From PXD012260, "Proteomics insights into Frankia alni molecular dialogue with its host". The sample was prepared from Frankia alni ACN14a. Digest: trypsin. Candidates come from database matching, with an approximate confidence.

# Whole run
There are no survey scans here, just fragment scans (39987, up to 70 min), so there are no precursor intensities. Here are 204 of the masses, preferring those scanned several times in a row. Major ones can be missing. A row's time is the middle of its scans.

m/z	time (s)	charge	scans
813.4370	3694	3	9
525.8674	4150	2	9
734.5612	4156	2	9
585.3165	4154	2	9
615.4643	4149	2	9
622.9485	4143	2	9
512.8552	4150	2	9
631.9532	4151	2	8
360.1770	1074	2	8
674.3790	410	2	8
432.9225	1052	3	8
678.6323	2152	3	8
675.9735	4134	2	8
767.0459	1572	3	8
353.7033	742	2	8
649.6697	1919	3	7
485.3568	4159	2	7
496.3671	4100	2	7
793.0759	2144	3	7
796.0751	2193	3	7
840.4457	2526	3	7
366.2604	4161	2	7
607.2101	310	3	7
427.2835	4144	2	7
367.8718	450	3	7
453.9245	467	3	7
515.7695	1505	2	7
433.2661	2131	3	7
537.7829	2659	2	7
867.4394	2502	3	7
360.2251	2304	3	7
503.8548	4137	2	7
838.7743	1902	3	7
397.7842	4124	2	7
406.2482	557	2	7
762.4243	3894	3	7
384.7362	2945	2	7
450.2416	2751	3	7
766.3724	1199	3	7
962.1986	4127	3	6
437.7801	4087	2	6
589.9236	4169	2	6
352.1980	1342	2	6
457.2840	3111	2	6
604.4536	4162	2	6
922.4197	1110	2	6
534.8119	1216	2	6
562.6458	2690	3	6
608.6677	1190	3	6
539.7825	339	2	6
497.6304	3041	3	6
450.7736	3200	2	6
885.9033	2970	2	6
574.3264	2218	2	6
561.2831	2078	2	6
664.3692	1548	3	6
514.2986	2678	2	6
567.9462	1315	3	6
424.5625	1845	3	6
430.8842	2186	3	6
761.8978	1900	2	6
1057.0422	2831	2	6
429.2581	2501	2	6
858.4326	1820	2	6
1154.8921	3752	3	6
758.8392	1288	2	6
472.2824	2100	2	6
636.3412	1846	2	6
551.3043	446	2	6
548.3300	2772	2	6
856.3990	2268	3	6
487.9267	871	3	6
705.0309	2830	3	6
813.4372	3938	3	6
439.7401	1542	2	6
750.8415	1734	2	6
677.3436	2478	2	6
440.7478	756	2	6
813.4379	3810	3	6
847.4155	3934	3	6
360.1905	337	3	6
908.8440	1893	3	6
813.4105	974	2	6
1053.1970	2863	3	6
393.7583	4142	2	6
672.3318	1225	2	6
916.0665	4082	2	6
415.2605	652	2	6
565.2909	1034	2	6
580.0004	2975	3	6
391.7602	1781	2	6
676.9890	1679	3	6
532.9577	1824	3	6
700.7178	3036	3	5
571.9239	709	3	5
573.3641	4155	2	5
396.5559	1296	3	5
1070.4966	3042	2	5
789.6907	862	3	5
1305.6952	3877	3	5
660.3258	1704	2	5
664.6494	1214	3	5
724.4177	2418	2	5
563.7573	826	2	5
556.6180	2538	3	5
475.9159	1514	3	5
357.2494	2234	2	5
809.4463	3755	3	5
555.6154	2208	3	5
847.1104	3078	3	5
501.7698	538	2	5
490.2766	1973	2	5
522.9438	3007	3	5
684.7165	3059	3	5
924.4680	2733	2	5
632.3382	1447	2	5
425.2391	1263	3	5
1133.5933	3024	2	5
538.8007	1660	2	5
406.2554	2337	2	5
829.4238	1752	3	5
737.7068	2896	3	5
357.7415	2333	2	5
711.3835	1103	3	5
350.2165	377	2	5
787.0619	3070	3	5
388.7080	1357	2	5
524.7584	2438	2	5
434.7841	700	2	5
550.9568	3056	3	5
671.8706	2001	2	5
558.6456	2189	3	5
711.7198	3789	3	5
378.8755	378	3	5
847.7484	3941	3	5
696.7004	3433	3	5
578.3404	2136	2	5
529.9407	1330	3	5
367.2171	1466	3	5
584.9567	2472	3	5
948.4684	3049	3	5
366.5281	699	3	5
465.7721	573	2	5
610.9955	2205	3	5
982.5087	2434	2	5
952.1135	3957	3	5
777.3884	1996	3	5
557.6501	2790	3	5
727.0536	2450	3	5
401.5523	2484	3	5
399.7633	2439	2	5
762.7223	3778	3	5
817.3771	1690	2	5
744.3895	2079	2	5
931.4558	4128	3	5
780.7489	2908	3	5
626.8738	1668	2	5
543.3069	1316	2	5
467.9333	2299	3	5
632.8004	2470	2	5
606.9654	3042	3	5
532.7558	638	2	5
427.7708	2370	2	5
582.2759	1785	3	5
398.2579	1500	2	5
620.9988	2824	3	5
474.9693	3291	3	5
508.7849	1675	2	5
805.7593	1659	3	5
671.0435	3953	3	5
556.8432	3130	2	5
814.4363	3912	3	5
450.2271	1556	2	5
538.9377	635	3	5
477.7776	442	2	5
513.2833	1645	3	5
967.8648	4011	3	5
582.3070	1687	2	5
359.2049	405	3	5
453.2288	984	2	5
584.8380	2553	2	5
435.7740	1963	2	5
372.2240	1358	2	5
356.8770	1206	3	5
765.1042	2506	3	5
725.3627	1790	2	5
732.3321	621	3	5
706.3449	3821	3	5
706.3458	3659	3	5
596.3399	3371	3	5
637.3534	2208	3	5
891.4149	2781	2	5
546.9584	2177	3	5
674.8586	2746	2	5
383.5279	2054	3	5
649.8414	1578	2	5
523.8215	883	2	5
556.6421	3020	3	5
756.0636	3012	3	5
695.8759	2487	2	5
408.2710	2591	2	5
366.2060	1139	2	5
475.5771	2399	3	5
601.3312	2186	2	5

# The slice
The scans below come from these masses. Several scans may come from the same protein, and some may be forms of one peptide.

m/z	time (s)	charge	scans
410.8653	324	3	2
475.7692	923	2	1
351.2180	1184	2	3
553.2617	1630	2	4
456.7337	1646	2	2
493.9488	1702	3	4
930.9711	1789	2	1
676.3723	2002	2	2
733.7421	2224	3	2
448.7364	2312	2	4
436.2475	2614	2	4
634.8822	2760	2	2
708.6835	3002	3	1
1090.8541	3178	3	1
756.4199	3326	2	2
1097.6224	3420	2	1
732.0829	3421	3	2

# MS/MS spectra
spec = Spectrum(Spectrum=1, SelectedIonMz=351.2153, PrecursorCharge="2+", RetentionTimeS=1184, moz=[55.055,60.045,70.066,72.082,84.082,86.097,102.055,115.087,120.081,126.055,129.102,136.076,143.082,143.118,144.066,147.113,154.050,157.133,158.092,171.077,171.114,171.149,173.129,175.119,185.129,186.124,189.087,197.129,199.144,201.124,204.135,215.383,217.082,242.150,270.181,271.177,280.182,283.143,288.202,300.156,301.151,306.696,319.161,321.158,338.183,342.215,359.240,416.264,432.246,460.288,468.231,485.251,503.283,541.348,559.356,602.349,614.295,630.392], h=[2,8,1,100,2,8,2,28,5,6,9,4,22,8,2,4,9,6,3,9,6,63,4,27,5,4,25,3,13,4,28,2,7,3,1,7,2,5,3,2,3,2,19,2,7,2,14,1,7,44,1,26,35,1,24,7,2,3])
Best candidate: VVALDGK - very likely
Source protein: Succinate--CoA ligase [ADP-forming] subunit beta (sucC, Q0RRK0)
Fragment ions: 72.082 immonium V, 171.149 a2, 503.283 y5, 204.135 y2, 319.161 y3, 199.144 b2, 129.102 y1-H2O, 86.097 immonium L/I, 143.118 int VA-CO, 602.349 y6, 432.246 y4, 171.114 int VA, 157.133 int AL-CO, 185.129 int AL, 186.124 y2-H2O, 147.113 y1, 301.151 y3-H2O, 84.082 immonium K-NH3, 300.156 int ALD, 270.181 b3
Looks chimeric with: AAVTALR [z=2] - 143.082 b2, 175.119 y1, 242.150 b3, 288.202 y2, 359.240 y3, 460.288 y4, 559.356 y5, 630.392 y6

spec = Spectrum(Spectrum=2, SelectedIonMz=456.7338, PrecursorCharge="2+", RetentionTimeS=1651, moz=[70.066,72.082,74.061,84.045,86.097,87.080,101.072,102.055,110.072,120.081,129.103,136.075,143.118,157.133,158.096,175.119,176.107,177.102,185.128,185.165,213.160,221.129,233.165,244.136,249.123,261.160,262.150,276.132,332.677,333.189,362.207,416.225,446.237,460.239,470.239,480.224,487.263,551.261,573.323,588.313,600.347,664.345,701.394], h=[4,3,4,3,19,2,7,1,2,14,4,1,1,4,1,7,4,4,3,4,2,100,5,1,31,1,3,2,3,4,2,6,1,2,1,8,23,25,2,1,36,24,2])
Best candidate: TFLAM[+15.9949]ASR - near certain
Source protein: Succinate--CoA ligase [ADP-forming] subunit beta (sucC, Q0RRK0)
Fragment ions: 221.129 a2, 600.347 y6-CH4SO, 249.123 b2, 551.261 y5, 664.345 y6, 487.263 y5-CH4SO, 86.097 immonium L/I, 120.081 immonium F, 480.224 y4, 175.119 y1, 416.225 y4-CH4SO, 233.165 int FL-CO, 333.189 y3, 74.061 a1, 157.133 int LA-CO, 332.677 y6 2+, 185.128 int LA, 262.150 y2, 362.207 b3, 276.132 y5 2+, 261.160 int FL, 244.136 y5-CH4SO 2+

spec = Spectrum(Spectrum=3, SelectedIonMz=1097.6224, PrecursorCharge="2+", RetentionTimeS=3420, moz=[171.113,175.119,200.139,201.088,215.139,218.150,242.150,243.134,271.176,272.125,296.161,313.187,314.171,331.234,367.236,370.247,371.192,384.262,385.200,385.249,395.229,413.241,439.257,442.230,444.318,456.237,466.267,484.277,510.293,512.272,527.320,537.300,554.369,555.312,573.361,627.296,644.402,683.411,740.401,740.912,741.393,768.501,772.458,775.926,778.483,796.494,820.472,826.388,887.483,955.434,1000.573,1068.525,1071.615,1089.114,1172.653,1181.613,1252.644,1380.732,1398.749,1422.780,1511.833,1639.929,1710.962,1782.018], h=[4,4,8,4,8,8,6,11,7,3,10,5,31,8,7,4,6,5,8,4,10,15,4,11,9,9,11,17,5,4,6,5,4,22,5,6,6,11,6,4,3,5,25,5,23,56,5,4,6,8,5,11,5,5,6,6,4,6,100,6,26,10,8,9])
Best candidate: EIAVAAKLPETALDGAAELLAK - near certain
Source protein: Succinate--CoA ligase [ADP-forming] subunit beta (sucC, Q0RRK0)
Fragment ions: 1398.749 y14, 796.494 b8, 314.171 b3, 1511.833 y15, 772.458 y8, 778.483 b8-H2O, 555.312 b6, 484.277 b5, 413.241 b4, 683.411 b7, 243.134 b2, 466.267 b5-H2O, 1639.929 y16, 296.161 b3-H2O, 395.229 b4-H2O, 444.318 y4, 1782.018 y18, 218.150 y2, 215.139 a2, 331.234 y3, 1710.962 y17, 200.139 y2-H2O, 271.176 int AAK, 1172.653 y12, 740.401 b15 2+, 644.402 y6, 242.150 int AVA, 887.483 y9, 1422.780 b14, 627.296 int PETALD, 1380.732 y14-H2O, 527.320 a6, 313.187 int AVAA, 775.926 b16 2+, 573.361 y5, 1000.573 y10, 1089.114 parent-NH3 2+, 768.501 a8, 820.472 y16 2+, 1071.615 y11, 384.262 int AAKL, 537.300 b6-H2O, 370.247 int VAAK, 171.113 int AV, 512.272 int PETAL, 201.088 int AE, 272.125 int AAE

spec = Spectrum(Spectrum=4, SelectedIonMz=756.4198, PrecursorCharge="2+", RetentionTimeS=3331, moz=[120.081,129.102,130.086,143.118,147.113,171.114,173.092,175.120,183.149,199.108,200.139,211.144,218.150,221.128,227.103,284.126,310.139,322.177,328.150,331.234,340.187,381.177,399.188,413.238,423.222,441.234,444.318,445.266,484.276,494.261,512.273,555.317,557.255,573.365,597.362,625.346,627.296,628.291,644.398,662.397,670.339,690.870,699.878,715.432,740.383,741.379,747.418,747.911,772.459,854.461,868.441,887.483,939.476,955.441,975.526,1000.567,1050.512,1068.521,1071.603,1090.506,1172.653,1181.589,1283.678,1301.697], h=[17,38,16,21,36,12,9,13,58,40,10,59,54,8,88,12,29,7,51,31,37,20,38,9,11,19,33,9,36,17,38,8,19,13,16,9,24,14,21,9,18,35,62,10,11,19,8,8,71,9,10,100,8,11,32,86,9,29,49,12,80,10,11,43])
Compared with scan 3, the neutral mass is about 682.41 Da lighter. Shared peaks include that scan's y4, y5, y6, y8, y9, y10, y11 and y12. Moved by the same mass: that scan's b14 to 740.383 (b7 here).
Best candidate: LPETALDGAAELLAK - near certain
Source protein: Succinate--CoA ligase [ADP-forming] subunit beta (sucC, Q0RRK0)
Fragment ions: 887.483 y9, 227.103 int PE, 1000.567 y10, 1172.653 y12, 772.459 y8, 699.878 y14 2+, 211.144 b2, 183.149 a2, 218.150 y2, 328.150 int PET, 1071.603 y11, 1301.697 y13, 199.108 int PE-CO, 512.273 b5, 399.188 int PETA, 129.102 y1-H2O, 340.187 b3, 147.113 y1, 484.276 a5, 690.870 y14-H2O 2+, 444.318 y4, 331.234 y3, 1068.521 b11, 310.139 int PET-H2O, 627.296 int PETALD, 644.398 y6, 441.234 b4, 494.261 b5-H2O, 130.086 y1-NH3, 573.365 y5, 740.383 b7, 1283.678 y13-H2O, 423.222 b4-H2O, 715.432 y7, 200.139 y2-H2O, 868.441 b9, 1050.512 b11-H2O, 173.092 int TA, 413.238 a4, 939.476 b10, 747.911 parent-NH3 2+, 747.418 parent-H2O 2+, 322.177 b3-H2O

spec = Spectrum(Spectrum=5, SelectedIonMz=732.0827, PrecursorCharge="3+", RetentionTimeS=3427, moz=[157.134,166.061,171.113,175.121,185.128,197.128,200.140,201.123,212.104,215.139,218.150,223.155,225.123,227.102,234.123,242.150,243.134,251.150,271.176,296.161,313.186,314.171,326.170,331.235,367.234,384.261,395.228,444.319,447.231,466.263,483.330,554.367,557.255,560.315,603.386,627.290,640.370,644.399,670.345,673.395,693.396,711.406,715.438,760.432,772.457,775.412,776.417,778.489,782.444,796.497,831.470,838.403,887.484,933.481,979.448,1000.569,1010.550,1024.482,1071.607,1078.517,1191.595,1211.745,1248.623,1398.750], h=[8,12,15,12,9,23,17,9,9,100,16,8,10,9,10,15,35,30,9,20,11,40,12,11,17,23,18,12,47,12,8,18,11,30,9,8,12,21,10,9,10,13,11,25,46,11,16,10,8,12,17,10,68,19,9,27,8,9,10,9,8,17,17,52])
Same neutral mass as scan 3, at another charge and at about the same time. Shared peaks include scan 3's y3, y4, y6, y8, y9, y10, y11 and y14.
Best candidate: EIAVAAKLPETALDGAAELLAK - near certain
Source protein: Succinate--CoA ligase [ADP-forming] subunit beta (sucC, Q0RRK0)
Fragment ions: 215.139 a2, 887.484 y9, 1398.750 y14, 772.457 y8, 314.171 b3, 243.134 b2, 1000.569 y10, 384.261 int AAKL, 644.399 y6, 296.161 b3-H2O, 395.228 b4-H2O, 200.140 y2-H2O, 218.150 y2, 242.150 int AVA, 171.113 int AV, 466.263 b5-H2O, 796.497 b8, 444.319 y4, 331.235 y3, 313.186 int AVAA, 715.438 y7, 778.489 b8-H2O, 1071.607 y11, 225.123 b2-H2O, 201.123 y2-NH3, 185.128 int IA, 227.102 int PE, 271.176 int AAK, 157.134 int IA-CO
Looks chimeric with: VSEQTYRDVLGLASLLGSGRA [z=3] - 447.231 y5, 560.315 y6, 673.395 y7, 760.432 y8, 831.470 y9, 979.448 b8, 1078.517 b9, 1191.595 b10, 1248.623 b11

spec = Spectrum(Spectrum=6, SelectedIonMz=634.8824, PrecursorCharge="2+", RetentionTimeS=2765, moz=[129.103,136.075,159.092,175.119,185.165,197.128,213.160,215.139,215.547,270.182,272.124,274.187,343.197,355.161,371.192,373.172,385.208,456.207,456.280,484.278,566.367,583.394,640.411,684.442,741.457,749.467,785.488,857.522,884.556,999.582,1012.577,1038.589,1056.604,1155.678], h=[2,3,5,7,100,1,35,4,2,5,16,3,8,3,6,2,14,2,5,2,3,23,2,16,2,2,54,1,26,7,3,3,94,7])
Best candidate: IVGDVTTPLVVR - near certain
Source protein: Succinate--CoA ligase [ADP-forming] subunit beta (sucC, Q0RRK0)
Fragment ions: 185.165 a2, 1056.604 y10, 785.488 y7, 213.160 b2, 884.556 y8, 583.394 y5, 272.124 int VGD, 684.442 y6, 385.208 b4, 999.582 y9, 175.119 y1, 1155.678 y11, 371.192 int VGDV, 456.280 a5, 270.182 b3, 274.187 y2, 566.367 y5-NH3, 1038.589 y10-H2O, 484.278 b5, 373.172 int GDVT

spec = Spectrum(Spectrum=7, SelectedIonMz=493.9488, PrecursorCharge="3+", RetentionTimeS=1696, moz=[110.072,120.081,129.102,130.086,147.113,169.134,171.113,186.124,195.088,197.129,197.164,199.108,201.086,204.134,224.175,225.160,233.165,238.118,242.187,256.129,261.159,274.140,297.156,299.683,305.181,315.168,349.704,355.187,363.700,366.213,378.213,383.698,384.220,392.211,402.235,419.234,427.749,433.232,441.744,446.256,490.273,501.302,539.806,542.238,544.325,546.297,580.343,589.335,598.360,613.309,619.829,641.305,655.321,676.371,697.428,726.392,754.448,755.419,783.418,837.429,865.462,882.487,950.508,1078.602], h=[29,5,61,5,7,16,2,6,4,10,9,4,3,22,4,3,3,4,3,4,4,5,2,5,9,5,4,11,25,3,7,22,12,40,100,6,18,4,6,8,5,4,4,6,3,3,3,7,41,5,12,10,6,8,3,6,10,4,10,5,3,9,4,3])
Best candidate: KLFAEHGVPVPTGK - near certain
Source protein: Succinate--CoA ligase [ADP-forming] subunit beta (sucC, Q0RRK0)
Fragment ions: 402.235 y4, 129.102 y1-H2O, 598.360 y6, 392.211 b7 2+, 110.072 immonium H, 363.700 b6 2+, 383.698 b7-NH3 2+, 204.134 y2, 169.134 int VP-CO, 384.220 y4-H2O, 619.829 y12 2+, 355.187 b6-NH3 2+, 754.448 y8, 783.418 b7, 197.129 int VP, 305.181 y3, 882.487 b8, 446.256 y9 2+, 676.371 y13 2+, 589.335 b5, 147.113 y1, 441.744 b8 2+, 726.392 b6, 186.124 b3-H2O 2+, 490.273 b9 2+, 299.683 y6 2+, 130.086 y1-NH3, 120.081 immonium F, 261.159 int LF, 501.302 y5, 539.806 b10 2+, 433.232 b8-NH3 2+, 199.108 int PT, 224.175 b2-H2O, 755.419 a7, 256.129 int PTG, 195.088 int HG, 238.118 int PTG-H2O, 225.160 b2-NH3, 233.165 int LF-CO, 242.187 b2, 865.462 b8-NH3, 546.297 y11 2+, 580.343 y6-H2O, 1078.602 b10, 697.428 y7, 201.086 int AE, 171.113 int PT-CO

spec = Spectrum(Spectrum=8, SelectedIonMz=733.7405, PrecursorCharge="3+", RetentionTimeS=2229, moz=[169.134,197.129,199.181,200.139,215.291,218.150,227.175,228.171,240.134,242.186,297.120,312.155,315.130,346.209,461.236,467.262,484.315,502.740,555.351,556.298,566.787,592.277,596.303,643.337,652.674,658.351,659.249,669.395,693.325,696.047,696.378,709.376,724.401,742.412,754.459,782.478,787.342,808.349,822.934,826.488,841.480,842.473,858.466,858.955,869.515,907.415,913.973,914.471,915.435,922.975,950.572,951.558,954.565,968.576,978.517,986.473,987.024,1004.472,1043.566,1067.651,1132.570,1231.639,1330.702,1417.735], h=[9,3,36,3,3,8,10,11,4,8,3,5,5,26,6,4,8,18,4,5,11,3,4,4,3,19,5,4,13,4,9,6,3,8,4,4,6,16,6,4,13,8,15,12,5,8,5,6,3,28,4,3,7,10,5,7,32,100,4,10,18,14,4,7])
Best candidate: ILKEANLSVVKPVDTMDGAAK - near certain
Source protein: Succinate--CoA ligase [ADP-forming] subunit beta (sucC, Q0RRK0)
Fragment ions: 1004.472 y10, 199.181 a2, 987.024 y19 2+, 922.975 y18 2+, 346.209 y4, 658.351 y19 3+, 502.740 y10 2+, 1132.570 y11, 808.349 y8, 1231.639 y12, 693.325 y7, 228.171 int VK, 566.787 y11 2+, 1067.651 b10, 227.175 b2, 968.576 b9, 696.378 y20 3+ isotope, 169.134 b3-H2O 2+, 907.415 y9, 242.186 int LK, 484.315 b4, 218.150 y2, 1417.735 y14, 709.376 y14 2+, 914.471 y18-NH3 2+, 461.236 y5, 822.934 y16 2+, 869.515 b8, 978.517 y19-NH3 2+, 315.130 int EAN, 312.155 int PVD, 913.973 y18-H2O 2+, 782.478 b7, 669.395 b6, 1043.566 y20 2+, 1330.702 y13, 696.047 y20 3+, 950.572 b9-H2O, 555.351 b5, 951.558 b9-NH3, 197.129 int PV, 297.120 int EAN-H2O, 592.277 y6, 200.139 y2-H2O

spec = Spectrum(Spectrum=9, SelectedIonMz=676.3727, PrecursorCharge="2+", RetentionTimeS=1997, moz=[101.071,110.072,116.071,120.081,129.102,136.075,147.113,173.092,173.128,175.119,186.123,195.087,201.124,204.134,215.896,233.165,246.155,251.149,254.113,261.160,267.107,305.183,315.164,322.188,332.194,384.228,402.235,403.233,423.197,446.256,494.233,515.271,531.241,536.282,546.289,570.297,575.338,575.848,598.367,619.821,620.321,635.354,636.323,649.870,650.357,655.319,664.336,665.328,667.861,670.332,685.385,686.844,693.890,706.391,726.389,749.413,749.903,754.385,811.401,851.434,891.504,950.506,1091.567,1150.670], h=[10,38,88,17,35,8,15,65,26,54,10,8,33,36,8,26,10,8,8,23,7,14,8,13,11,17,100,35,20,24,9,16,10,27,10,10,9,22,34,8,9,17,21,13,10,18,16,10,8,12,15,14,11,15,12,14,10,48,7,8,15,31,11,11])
Compared with scan 7, this peptide measures about 128.09 Da lighter. Shared peaks include that scan's y1, y2, y3, y4, y6, y9 2+, y11 2+ and y12 2+. Moved by the same mass: that scan's b7 to 655.319 (b6 here), b8 to 754.385 (b7 here), b10 to 950.506 (b9 here).
Best candidate: LFAEHGVPVPTGK - near certain
Source protein: Succinate--CoA ligase [ADP-forming] subunit beta (sucC, Q0RRK0)
Fragment ions: 402.235 y4, 754.385 b7, 110.072 immonium H, 204.134 y2, 129.102 y1-H2O, 598.367 y6, 950.506 b9, 233.165 a2, 446.256 y9 2+, 261.160 b2, 423.197 int EHGV, 655.319 b6, 120.081 immonium F, 384.228 y4-H2O, 515.271 b10-H2O 2+, 147.113 y1, 891.504 y9, 305.183 y3, 726.389 a7, 332.194 b3, 1091.567 y11, 546.289 y11 2+, 186.123 y2-H2O, 620.321 y12 2+ isotope, 667.861 parent-NH3 2+, 851.434 b8, 619.821 y12 2+, 195.087 int HG, 267.107 int EH

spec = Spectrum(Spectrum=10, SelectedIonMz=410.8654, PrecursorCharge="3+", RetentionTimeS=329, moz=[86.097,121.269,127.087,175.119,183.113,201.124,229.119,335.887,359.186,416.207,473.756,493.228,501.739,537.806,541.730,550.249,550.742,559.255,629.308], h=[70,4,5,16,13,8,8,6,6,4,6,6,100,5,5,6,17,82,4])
Best candidate: LDGNNAEEGRR - near certain
Source protein: Succinate--CoA ligase [ADP-forming] subunit beta (sucC, Q0RRK0)
Fragment ions: 501.739 y9 2+, 559.255 y10 2+, 86.097 immonium L/I, 550.742 y10-NH3 2+, 175.119 y1, 229.119 b2, 201.124 a2, 550.249 y10-H2O 2+, 359.186 y6 2+, 493.228 y9-NH3 2+, 416.207 y7 2+

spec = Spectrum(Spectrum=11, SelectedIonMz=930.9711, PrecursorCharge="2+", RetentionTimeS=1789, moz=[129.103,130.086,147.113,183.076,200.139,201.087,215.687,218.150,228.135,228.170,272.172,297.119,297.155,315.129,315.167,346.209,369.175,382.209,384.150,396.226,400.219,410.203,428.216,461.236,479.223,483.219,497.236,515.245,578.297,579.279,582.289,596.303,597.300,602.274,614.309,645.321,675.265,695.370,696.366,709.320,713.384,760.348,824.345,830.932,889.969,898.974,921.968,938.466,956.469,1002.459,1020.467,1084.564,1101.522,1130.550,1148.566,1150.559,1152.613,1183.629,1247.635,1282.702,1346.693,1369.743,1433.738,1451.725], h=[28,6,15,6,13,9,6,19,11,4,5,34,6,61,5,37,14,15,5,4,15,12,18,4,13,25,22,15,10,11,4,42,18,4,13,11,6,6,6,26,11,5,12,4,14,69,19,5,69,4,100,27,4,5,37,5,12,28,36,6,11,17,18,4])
Relative to scan 8, the neutral mass is about 338.27 Da lighter. Recurring here: that scan's y2, y4 and y5.
Best candidate: EANLSVVKPVDTM[+15.9949]DGAAK - near certain
Source protein: Succinate--CoA ligase [ADP-forming] subunit beta (sucC, Q0RRK0)
Fragment ions: 1020.467 y10, 956.469 y10-CH4SO, 898.974 parent-CH4SO 2+, 315.129 b3, 596.303 b6-H2O, 346.209 y4, 1148.566 y11, 1247.635 y12, 297.119 b3-H2O, 1183.629 y12-CH4SO, 129.103 y1-H2O, 1084.564 y11-CH4SO, 709.320 y7, 497.236 b5-H2O, 921.968 parent-H2O 2+, 218.150 y2, 1433.738 y14, 428.216 b4, 400.219 a4, 515.245 b5, 147.113 y1, 200.139 y2-H2O, 614.309 b6, 410.203 b4-H2O, 1152.613 b11, 824.345 y8, 1346.693 y13, 228.135 int NL, 713.384 b7, 645.321 y7-CH4SO, 201.087 b2, 1282.702 y13-CH4SO, 696.366 b7-NH3, 695.370 b7-H2O, 675.265 int PVDTM[+15.9949]D, 183.076 b2-H2O, 130.086 y1-NH3, 297.155 int NLS-H2O, 315.167 int NLS, 1130.550 y11-H2O, 760.348 y8-CH4SO, 830.932 y16 2+, 461.236 y5, 228.170 int VK, 1002.459 y10-H2O

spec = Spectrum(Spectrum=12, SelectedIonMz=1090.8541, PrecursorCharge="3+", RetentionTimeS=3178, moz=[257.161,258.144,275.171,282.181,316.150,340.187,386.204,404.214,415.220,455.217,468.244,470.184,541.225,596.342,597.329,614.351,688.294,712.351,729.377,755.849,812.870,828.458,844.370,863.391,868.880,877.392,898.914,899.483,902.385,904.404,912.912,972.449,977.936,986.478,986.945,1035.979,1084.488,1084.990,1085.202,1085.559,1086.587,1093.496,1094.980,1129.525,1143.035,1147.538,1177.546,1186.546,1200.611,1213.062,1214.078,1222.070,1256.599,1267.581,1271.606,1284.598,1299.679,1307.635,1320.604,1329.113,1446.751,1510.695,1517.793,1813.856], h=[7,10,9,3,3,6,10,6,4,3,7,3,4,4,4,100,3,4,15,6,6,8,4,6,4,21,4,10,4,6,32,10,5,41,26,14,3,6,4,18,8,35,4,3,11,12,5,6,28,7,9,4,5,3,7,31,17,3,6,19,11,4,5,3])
Best candidate: VSLDENADFRHPENEAFVDVSAVDPLEQK - near certain
Source protein: Succinate--CoA ligase [ADP-forming] subunit beta (sucC, Q0RRK0)
Fragment ions: 614.351 y5, 1093.496 b19 2+, 912.912 b16 2+, 1284.598 b11, 1200.611 y11, 877.392 b15 2+, 1329.113 b24 2+, 1299.679 y12, 729.377 y6, 1035.979 b18 2+, 1147.538 b10, 1446.751 y13, 1143.035 b20 2+, 899.483 y8, 386.204 y3-H2O, 258.144 y2-NH3, 275.171 y2, 468.244 int PLEQ, 1271.606 b23 2+, 257.161 y2-H2O, 1213.062 b22-H2O 2+, 404.214 y3, 1186.546 b21 2+, 755.849 b13 2+, 812.870 b14 2+, 904.404 b16-NH3 2+, 340.187 int PLE, 1320.604 b24-NH3 2+, 1084.990 b19-NH3 2+, 1517.793 y14, 977.936 b17-NH3 2+, 1177.546 b21-H2O 2+, 1256.599 a11, 1510.695 b13, 1222.070 b22 2+, 541.225 int PENEA, 596.342 y5-H2O, 712.351 y6-NH3, 844.370 b8, 597.329 y5-NH3, 415.220 b4, 868.880 b15-NH3 2+, 1084.488 b19-H2O 2+, 1129.525 b10-H2O, 688.294 int PENEAF, 1267.581 b11-NH3, 282.181 b3-H2O, 316.150 int SLD, 455.217 int DPLE

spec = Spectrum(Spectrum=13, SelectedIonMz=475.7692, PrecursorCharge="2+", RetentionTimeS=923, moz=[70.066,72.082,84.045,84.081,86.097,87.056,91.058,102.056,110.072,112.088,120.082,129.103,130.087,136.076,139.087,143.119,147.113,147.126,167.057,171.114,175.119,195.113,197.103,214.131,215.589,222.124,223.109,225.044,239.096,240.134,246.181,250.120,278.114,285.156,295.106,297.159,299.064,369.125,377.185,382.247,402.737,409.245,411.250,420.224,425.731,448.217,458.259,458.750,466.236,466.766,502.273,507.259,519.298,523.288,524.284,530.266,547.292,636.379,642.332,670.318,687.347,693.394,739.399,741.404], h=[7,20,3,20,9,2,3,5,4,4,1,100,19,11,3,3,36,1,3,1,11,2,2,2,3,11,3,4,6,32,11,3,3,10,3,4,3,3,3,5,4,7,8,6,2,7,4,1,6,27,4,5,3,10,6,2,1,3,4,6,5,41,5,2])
Best candidate: EKGLNYVK - near certain
Source protein: Succinate--CoA ligase [ADP-forming] subunit beta (sucC, Q0RRK0)
Fragment ions: 129.103 y1-H2O, 693.394 y6, 147.113 y1, 240.134 b2-H2O, 466.766 parent-H2O 2+, 72.082 immonium V, 84.081 immonium K-NH3, 130.087 y1-NH3, 246.181 y2, 136.076 immonium Y, 523.288 y4, 285.156 int GLN, 86.097 immonium L/I, 411.250 y7 2+, 448.217 int GLNY, 409.245 y3, 524.284 b5-H2O, 687.347 b6-H2O, 102.056 a1, 402.737 y7-NH3 2+, 297.159 b3-H2O, 84.045 immonium E-H2O, 278.114 int NY, 143.119 int GL-CO, 250.120 int NY-CO, 377.185 int NYV, 636.379 y5, 87.056 immonium N, 171.114 int GL

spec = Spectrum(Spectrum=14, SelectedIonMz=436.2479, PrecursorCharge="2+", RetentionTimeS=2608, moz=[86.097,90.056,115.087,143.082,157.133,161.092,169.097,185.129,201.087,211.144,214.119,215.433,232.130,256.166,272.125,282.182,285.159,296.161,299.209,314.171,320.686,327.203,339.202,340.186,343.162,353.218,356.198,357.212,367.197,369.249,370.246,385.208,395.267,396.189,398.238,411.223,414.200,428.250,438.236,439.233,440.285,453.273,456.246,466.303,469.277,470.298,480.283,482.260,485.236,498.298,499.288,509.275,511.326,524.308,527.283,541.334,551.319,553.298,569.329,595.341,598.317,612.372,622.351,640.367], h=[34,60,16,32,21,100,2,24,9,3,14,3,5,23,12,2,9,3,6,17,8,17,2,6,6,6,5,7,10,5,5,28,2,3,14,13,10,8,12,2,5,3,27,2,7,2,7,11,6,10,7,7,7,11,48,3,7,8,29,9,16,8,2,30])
Best candidate: LAAELAAAAA - near certain
Source protein: Succinate--CoA ligase [ADP-forming] subunit beta (sucC, Q0RRK0)
Fragment ions: 161.092 y2, 90.056 y1, 86.097 immonium L/I, 143.082 y2-H2O, 640.367 b7, 569.329 b6, 385.208 b4, 185.129 b2, 256.166 b3, 157.133 a2, 314.171 int AEL, 327.203 int LAAA, 598.317 y7-H2O, 214.119 y3-H2O, 272.125 int AAE, 367.197 b4-H2O, 498.298 b5, 285.159 y4-H2O, 201.087 int AE, 612.372 a7, 480.283 b5-H2O, 357.212 a4, 551.319 b6-H2O, 232.130 y3, 541.334 a6, 296.161 int AEL-H2O, 470.298 a5, 622.351 b7-H2O

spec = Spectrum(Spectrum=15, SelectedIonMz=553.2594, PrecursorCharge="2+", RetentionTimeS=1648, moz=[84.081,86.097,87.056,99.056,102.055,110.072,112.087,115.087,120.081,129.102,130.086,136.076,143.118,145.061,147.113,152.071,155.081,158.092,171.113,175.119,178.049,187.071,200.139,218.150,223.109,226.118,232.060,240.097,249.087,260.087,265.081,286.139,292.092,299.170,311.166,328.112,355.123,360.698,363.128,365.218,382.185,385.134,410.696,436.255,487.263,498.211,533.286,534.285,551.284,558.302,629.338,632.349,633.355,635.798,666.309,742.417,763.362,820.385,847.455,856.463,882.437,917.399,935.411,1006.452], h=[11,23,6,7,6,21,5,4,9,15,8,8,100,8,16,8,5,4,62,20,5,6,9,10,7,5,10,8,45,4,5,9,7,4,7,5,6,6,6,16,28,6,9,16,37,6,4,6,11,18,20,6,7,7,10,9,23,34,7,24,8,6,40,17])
Best candidate: VADGPDDAFAK - near certain
Source protein: Succinate--CoA ligase [ADP-forming] subunit beta (sucC, Q0RRK0)
Fragment ions: 143.118 a2, 171.113 b2, 935.411 y9, 820.385 y8, 382.185 y7 2+, 763.362 y7, 1006.452 y10, 147.113 y1, 365.218 y3, 436.255 y4, 129.102 y1-H2O, 551.284 y5, 84.081 immonium K-NH3, 218.150 y2, 666.309 y6, 120.081 immonium F, 410.696 y8 2+, 200.139 y2-H2O, 286.139 b3, 130.086 y1-NH3, 187.071 int AD, 917.399 y9-H2O, 385.134 int DGPD, 155.081 int GP, 328.112 int PDD

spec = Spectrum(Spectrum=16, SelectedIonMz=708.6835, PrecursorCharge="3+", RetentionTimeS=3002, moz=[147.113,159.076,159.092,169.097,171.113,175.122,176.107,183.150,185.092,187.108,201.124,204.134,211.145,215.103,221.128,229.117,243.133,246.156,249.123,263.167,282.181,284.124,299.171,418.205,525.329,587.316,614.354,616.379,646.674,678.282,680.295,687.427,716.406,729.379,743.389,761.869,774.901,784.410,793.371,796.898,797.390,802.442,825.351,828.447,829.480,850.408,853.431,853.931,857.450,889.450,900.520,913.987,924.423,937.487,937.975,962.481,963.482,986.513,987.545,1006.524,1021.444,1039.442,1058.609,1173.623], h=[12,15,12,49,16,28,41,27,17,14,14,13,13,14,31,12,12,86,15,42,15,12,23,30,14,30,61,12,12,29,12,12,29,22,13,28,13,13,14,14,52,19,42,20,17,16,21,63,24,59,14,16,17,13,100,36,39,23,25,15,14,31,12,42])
Best candidate: HPENEAFVDVSAVDPLEQK - very likely
Source protein: Succinate--CoA ligase [ADP-forming] subunit beta (sucC, Q0RRK0)
Fragment ions: 614.354 y5, 825.351 b7, 1039.442 b9, 678.282 b6, 299.171 y5-NH3 2+, 986.513 y9, 729.379 y6, 828.447 y7, 924.423 b8, 1021.444 b9-H2O, 147.113 y1

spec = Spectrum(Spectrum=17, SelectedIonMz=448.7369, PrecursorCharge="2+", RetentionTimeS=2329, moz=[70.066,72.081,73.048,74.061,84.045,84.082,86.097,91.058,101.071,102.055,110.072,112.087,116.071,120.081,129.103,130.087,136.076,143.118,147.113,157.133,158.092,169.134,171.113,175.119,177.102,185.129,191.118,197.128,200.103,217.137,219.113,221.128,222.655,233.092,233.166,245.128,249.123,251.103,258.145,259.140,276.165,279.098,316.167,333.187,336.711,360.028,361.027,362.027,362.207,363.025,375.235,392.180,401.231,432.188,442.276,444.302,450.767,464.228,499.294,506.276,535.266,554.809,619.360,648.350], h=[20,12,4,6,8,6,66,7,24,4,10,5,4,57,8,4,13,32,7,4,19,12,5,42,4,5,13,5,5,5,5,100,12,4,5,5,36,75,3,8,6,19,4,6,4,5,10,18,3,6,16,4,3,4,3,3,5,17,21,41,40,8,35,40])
Against scan 2, the neutral mass is about 15.99 Da lighter. The peaks in common include that scan's b2, b3, y1 and y3. Moved by the same mass: that scan's y4 to 464.228, y5 to 535.266, y6 to 648.350.
Best candidate: TFLAMASR - near certain
Source protein: Succinate--CoA ligase [ADP-forming] subunit beta (sucC, Q0RRK0)
Fragment ions: 221.128 a2, 86.097 immonium L/I, 120.081 immonium F, 175.119 y1, 648.350 y6, 535.266 y5, 249.123 b2, 158.092 y1-NH3, 464.228 y4, 74.061 a1, 333.187 y3, 245.128 y2-NH3, 112.087 immonium R-NH3, 185.129 int LA, 316.167 int LAM, 157.133 int LA-CO, 362.207 b3

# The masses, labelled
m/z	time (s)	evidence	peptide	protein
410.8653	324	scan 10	LDGNNAEEGRR	sucC
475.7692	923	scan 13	EKGLNYVK	sucC
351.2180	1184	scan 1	VVALDGK	sucC
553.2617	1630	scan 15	VADGPDDAFAK	sucC
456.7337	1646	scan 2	TFLAM[+15.9949]ASR	sucC
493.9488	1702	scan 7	KLFAEHGVPVPTGK	sucC
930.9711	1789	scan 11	EANLSVVKPVDTM[+15.9949]DGAAK	sucC
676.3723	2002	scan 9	LFAEHGVPVPTGK	sucC
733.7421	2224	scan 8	ILKEANLSVVKPVDTMDGAAK	sucC
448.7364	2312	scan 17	TFLAMASR	sucC
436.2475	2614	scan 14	LAAELAAAAA	sucC
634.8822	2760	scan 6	IVGDVTTPLVVR	sucC
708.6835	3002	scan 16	HPENEAFVDVSAVDPLEQK	sucC
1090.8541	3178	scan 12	VSLDENADFRHPENEAFVDVSAVDPLEQK	sucC
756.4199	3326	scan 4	LPETALDGAAELLAK	sucC
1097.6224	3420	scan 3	EIAVAAKLPETALDGAAELLAK	sucC
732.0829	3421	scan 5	EIAVAAKLPETALDGAAELLAK	sucC

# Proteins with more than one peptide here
- Scans 1, 2, 3, 4, 5, 6, 7, 8, 9, 10, 11, 12, 13, 14, 15, 16 and 17: 15 peptides of Succinate--CoA ligase [ADP-forming] subunit beta (sucC, Q0RRK0). These scans cover residues 27-40, 78-88, 129-136, 171-192, 218-253, 256-263 and 352-405 of its 405 residues.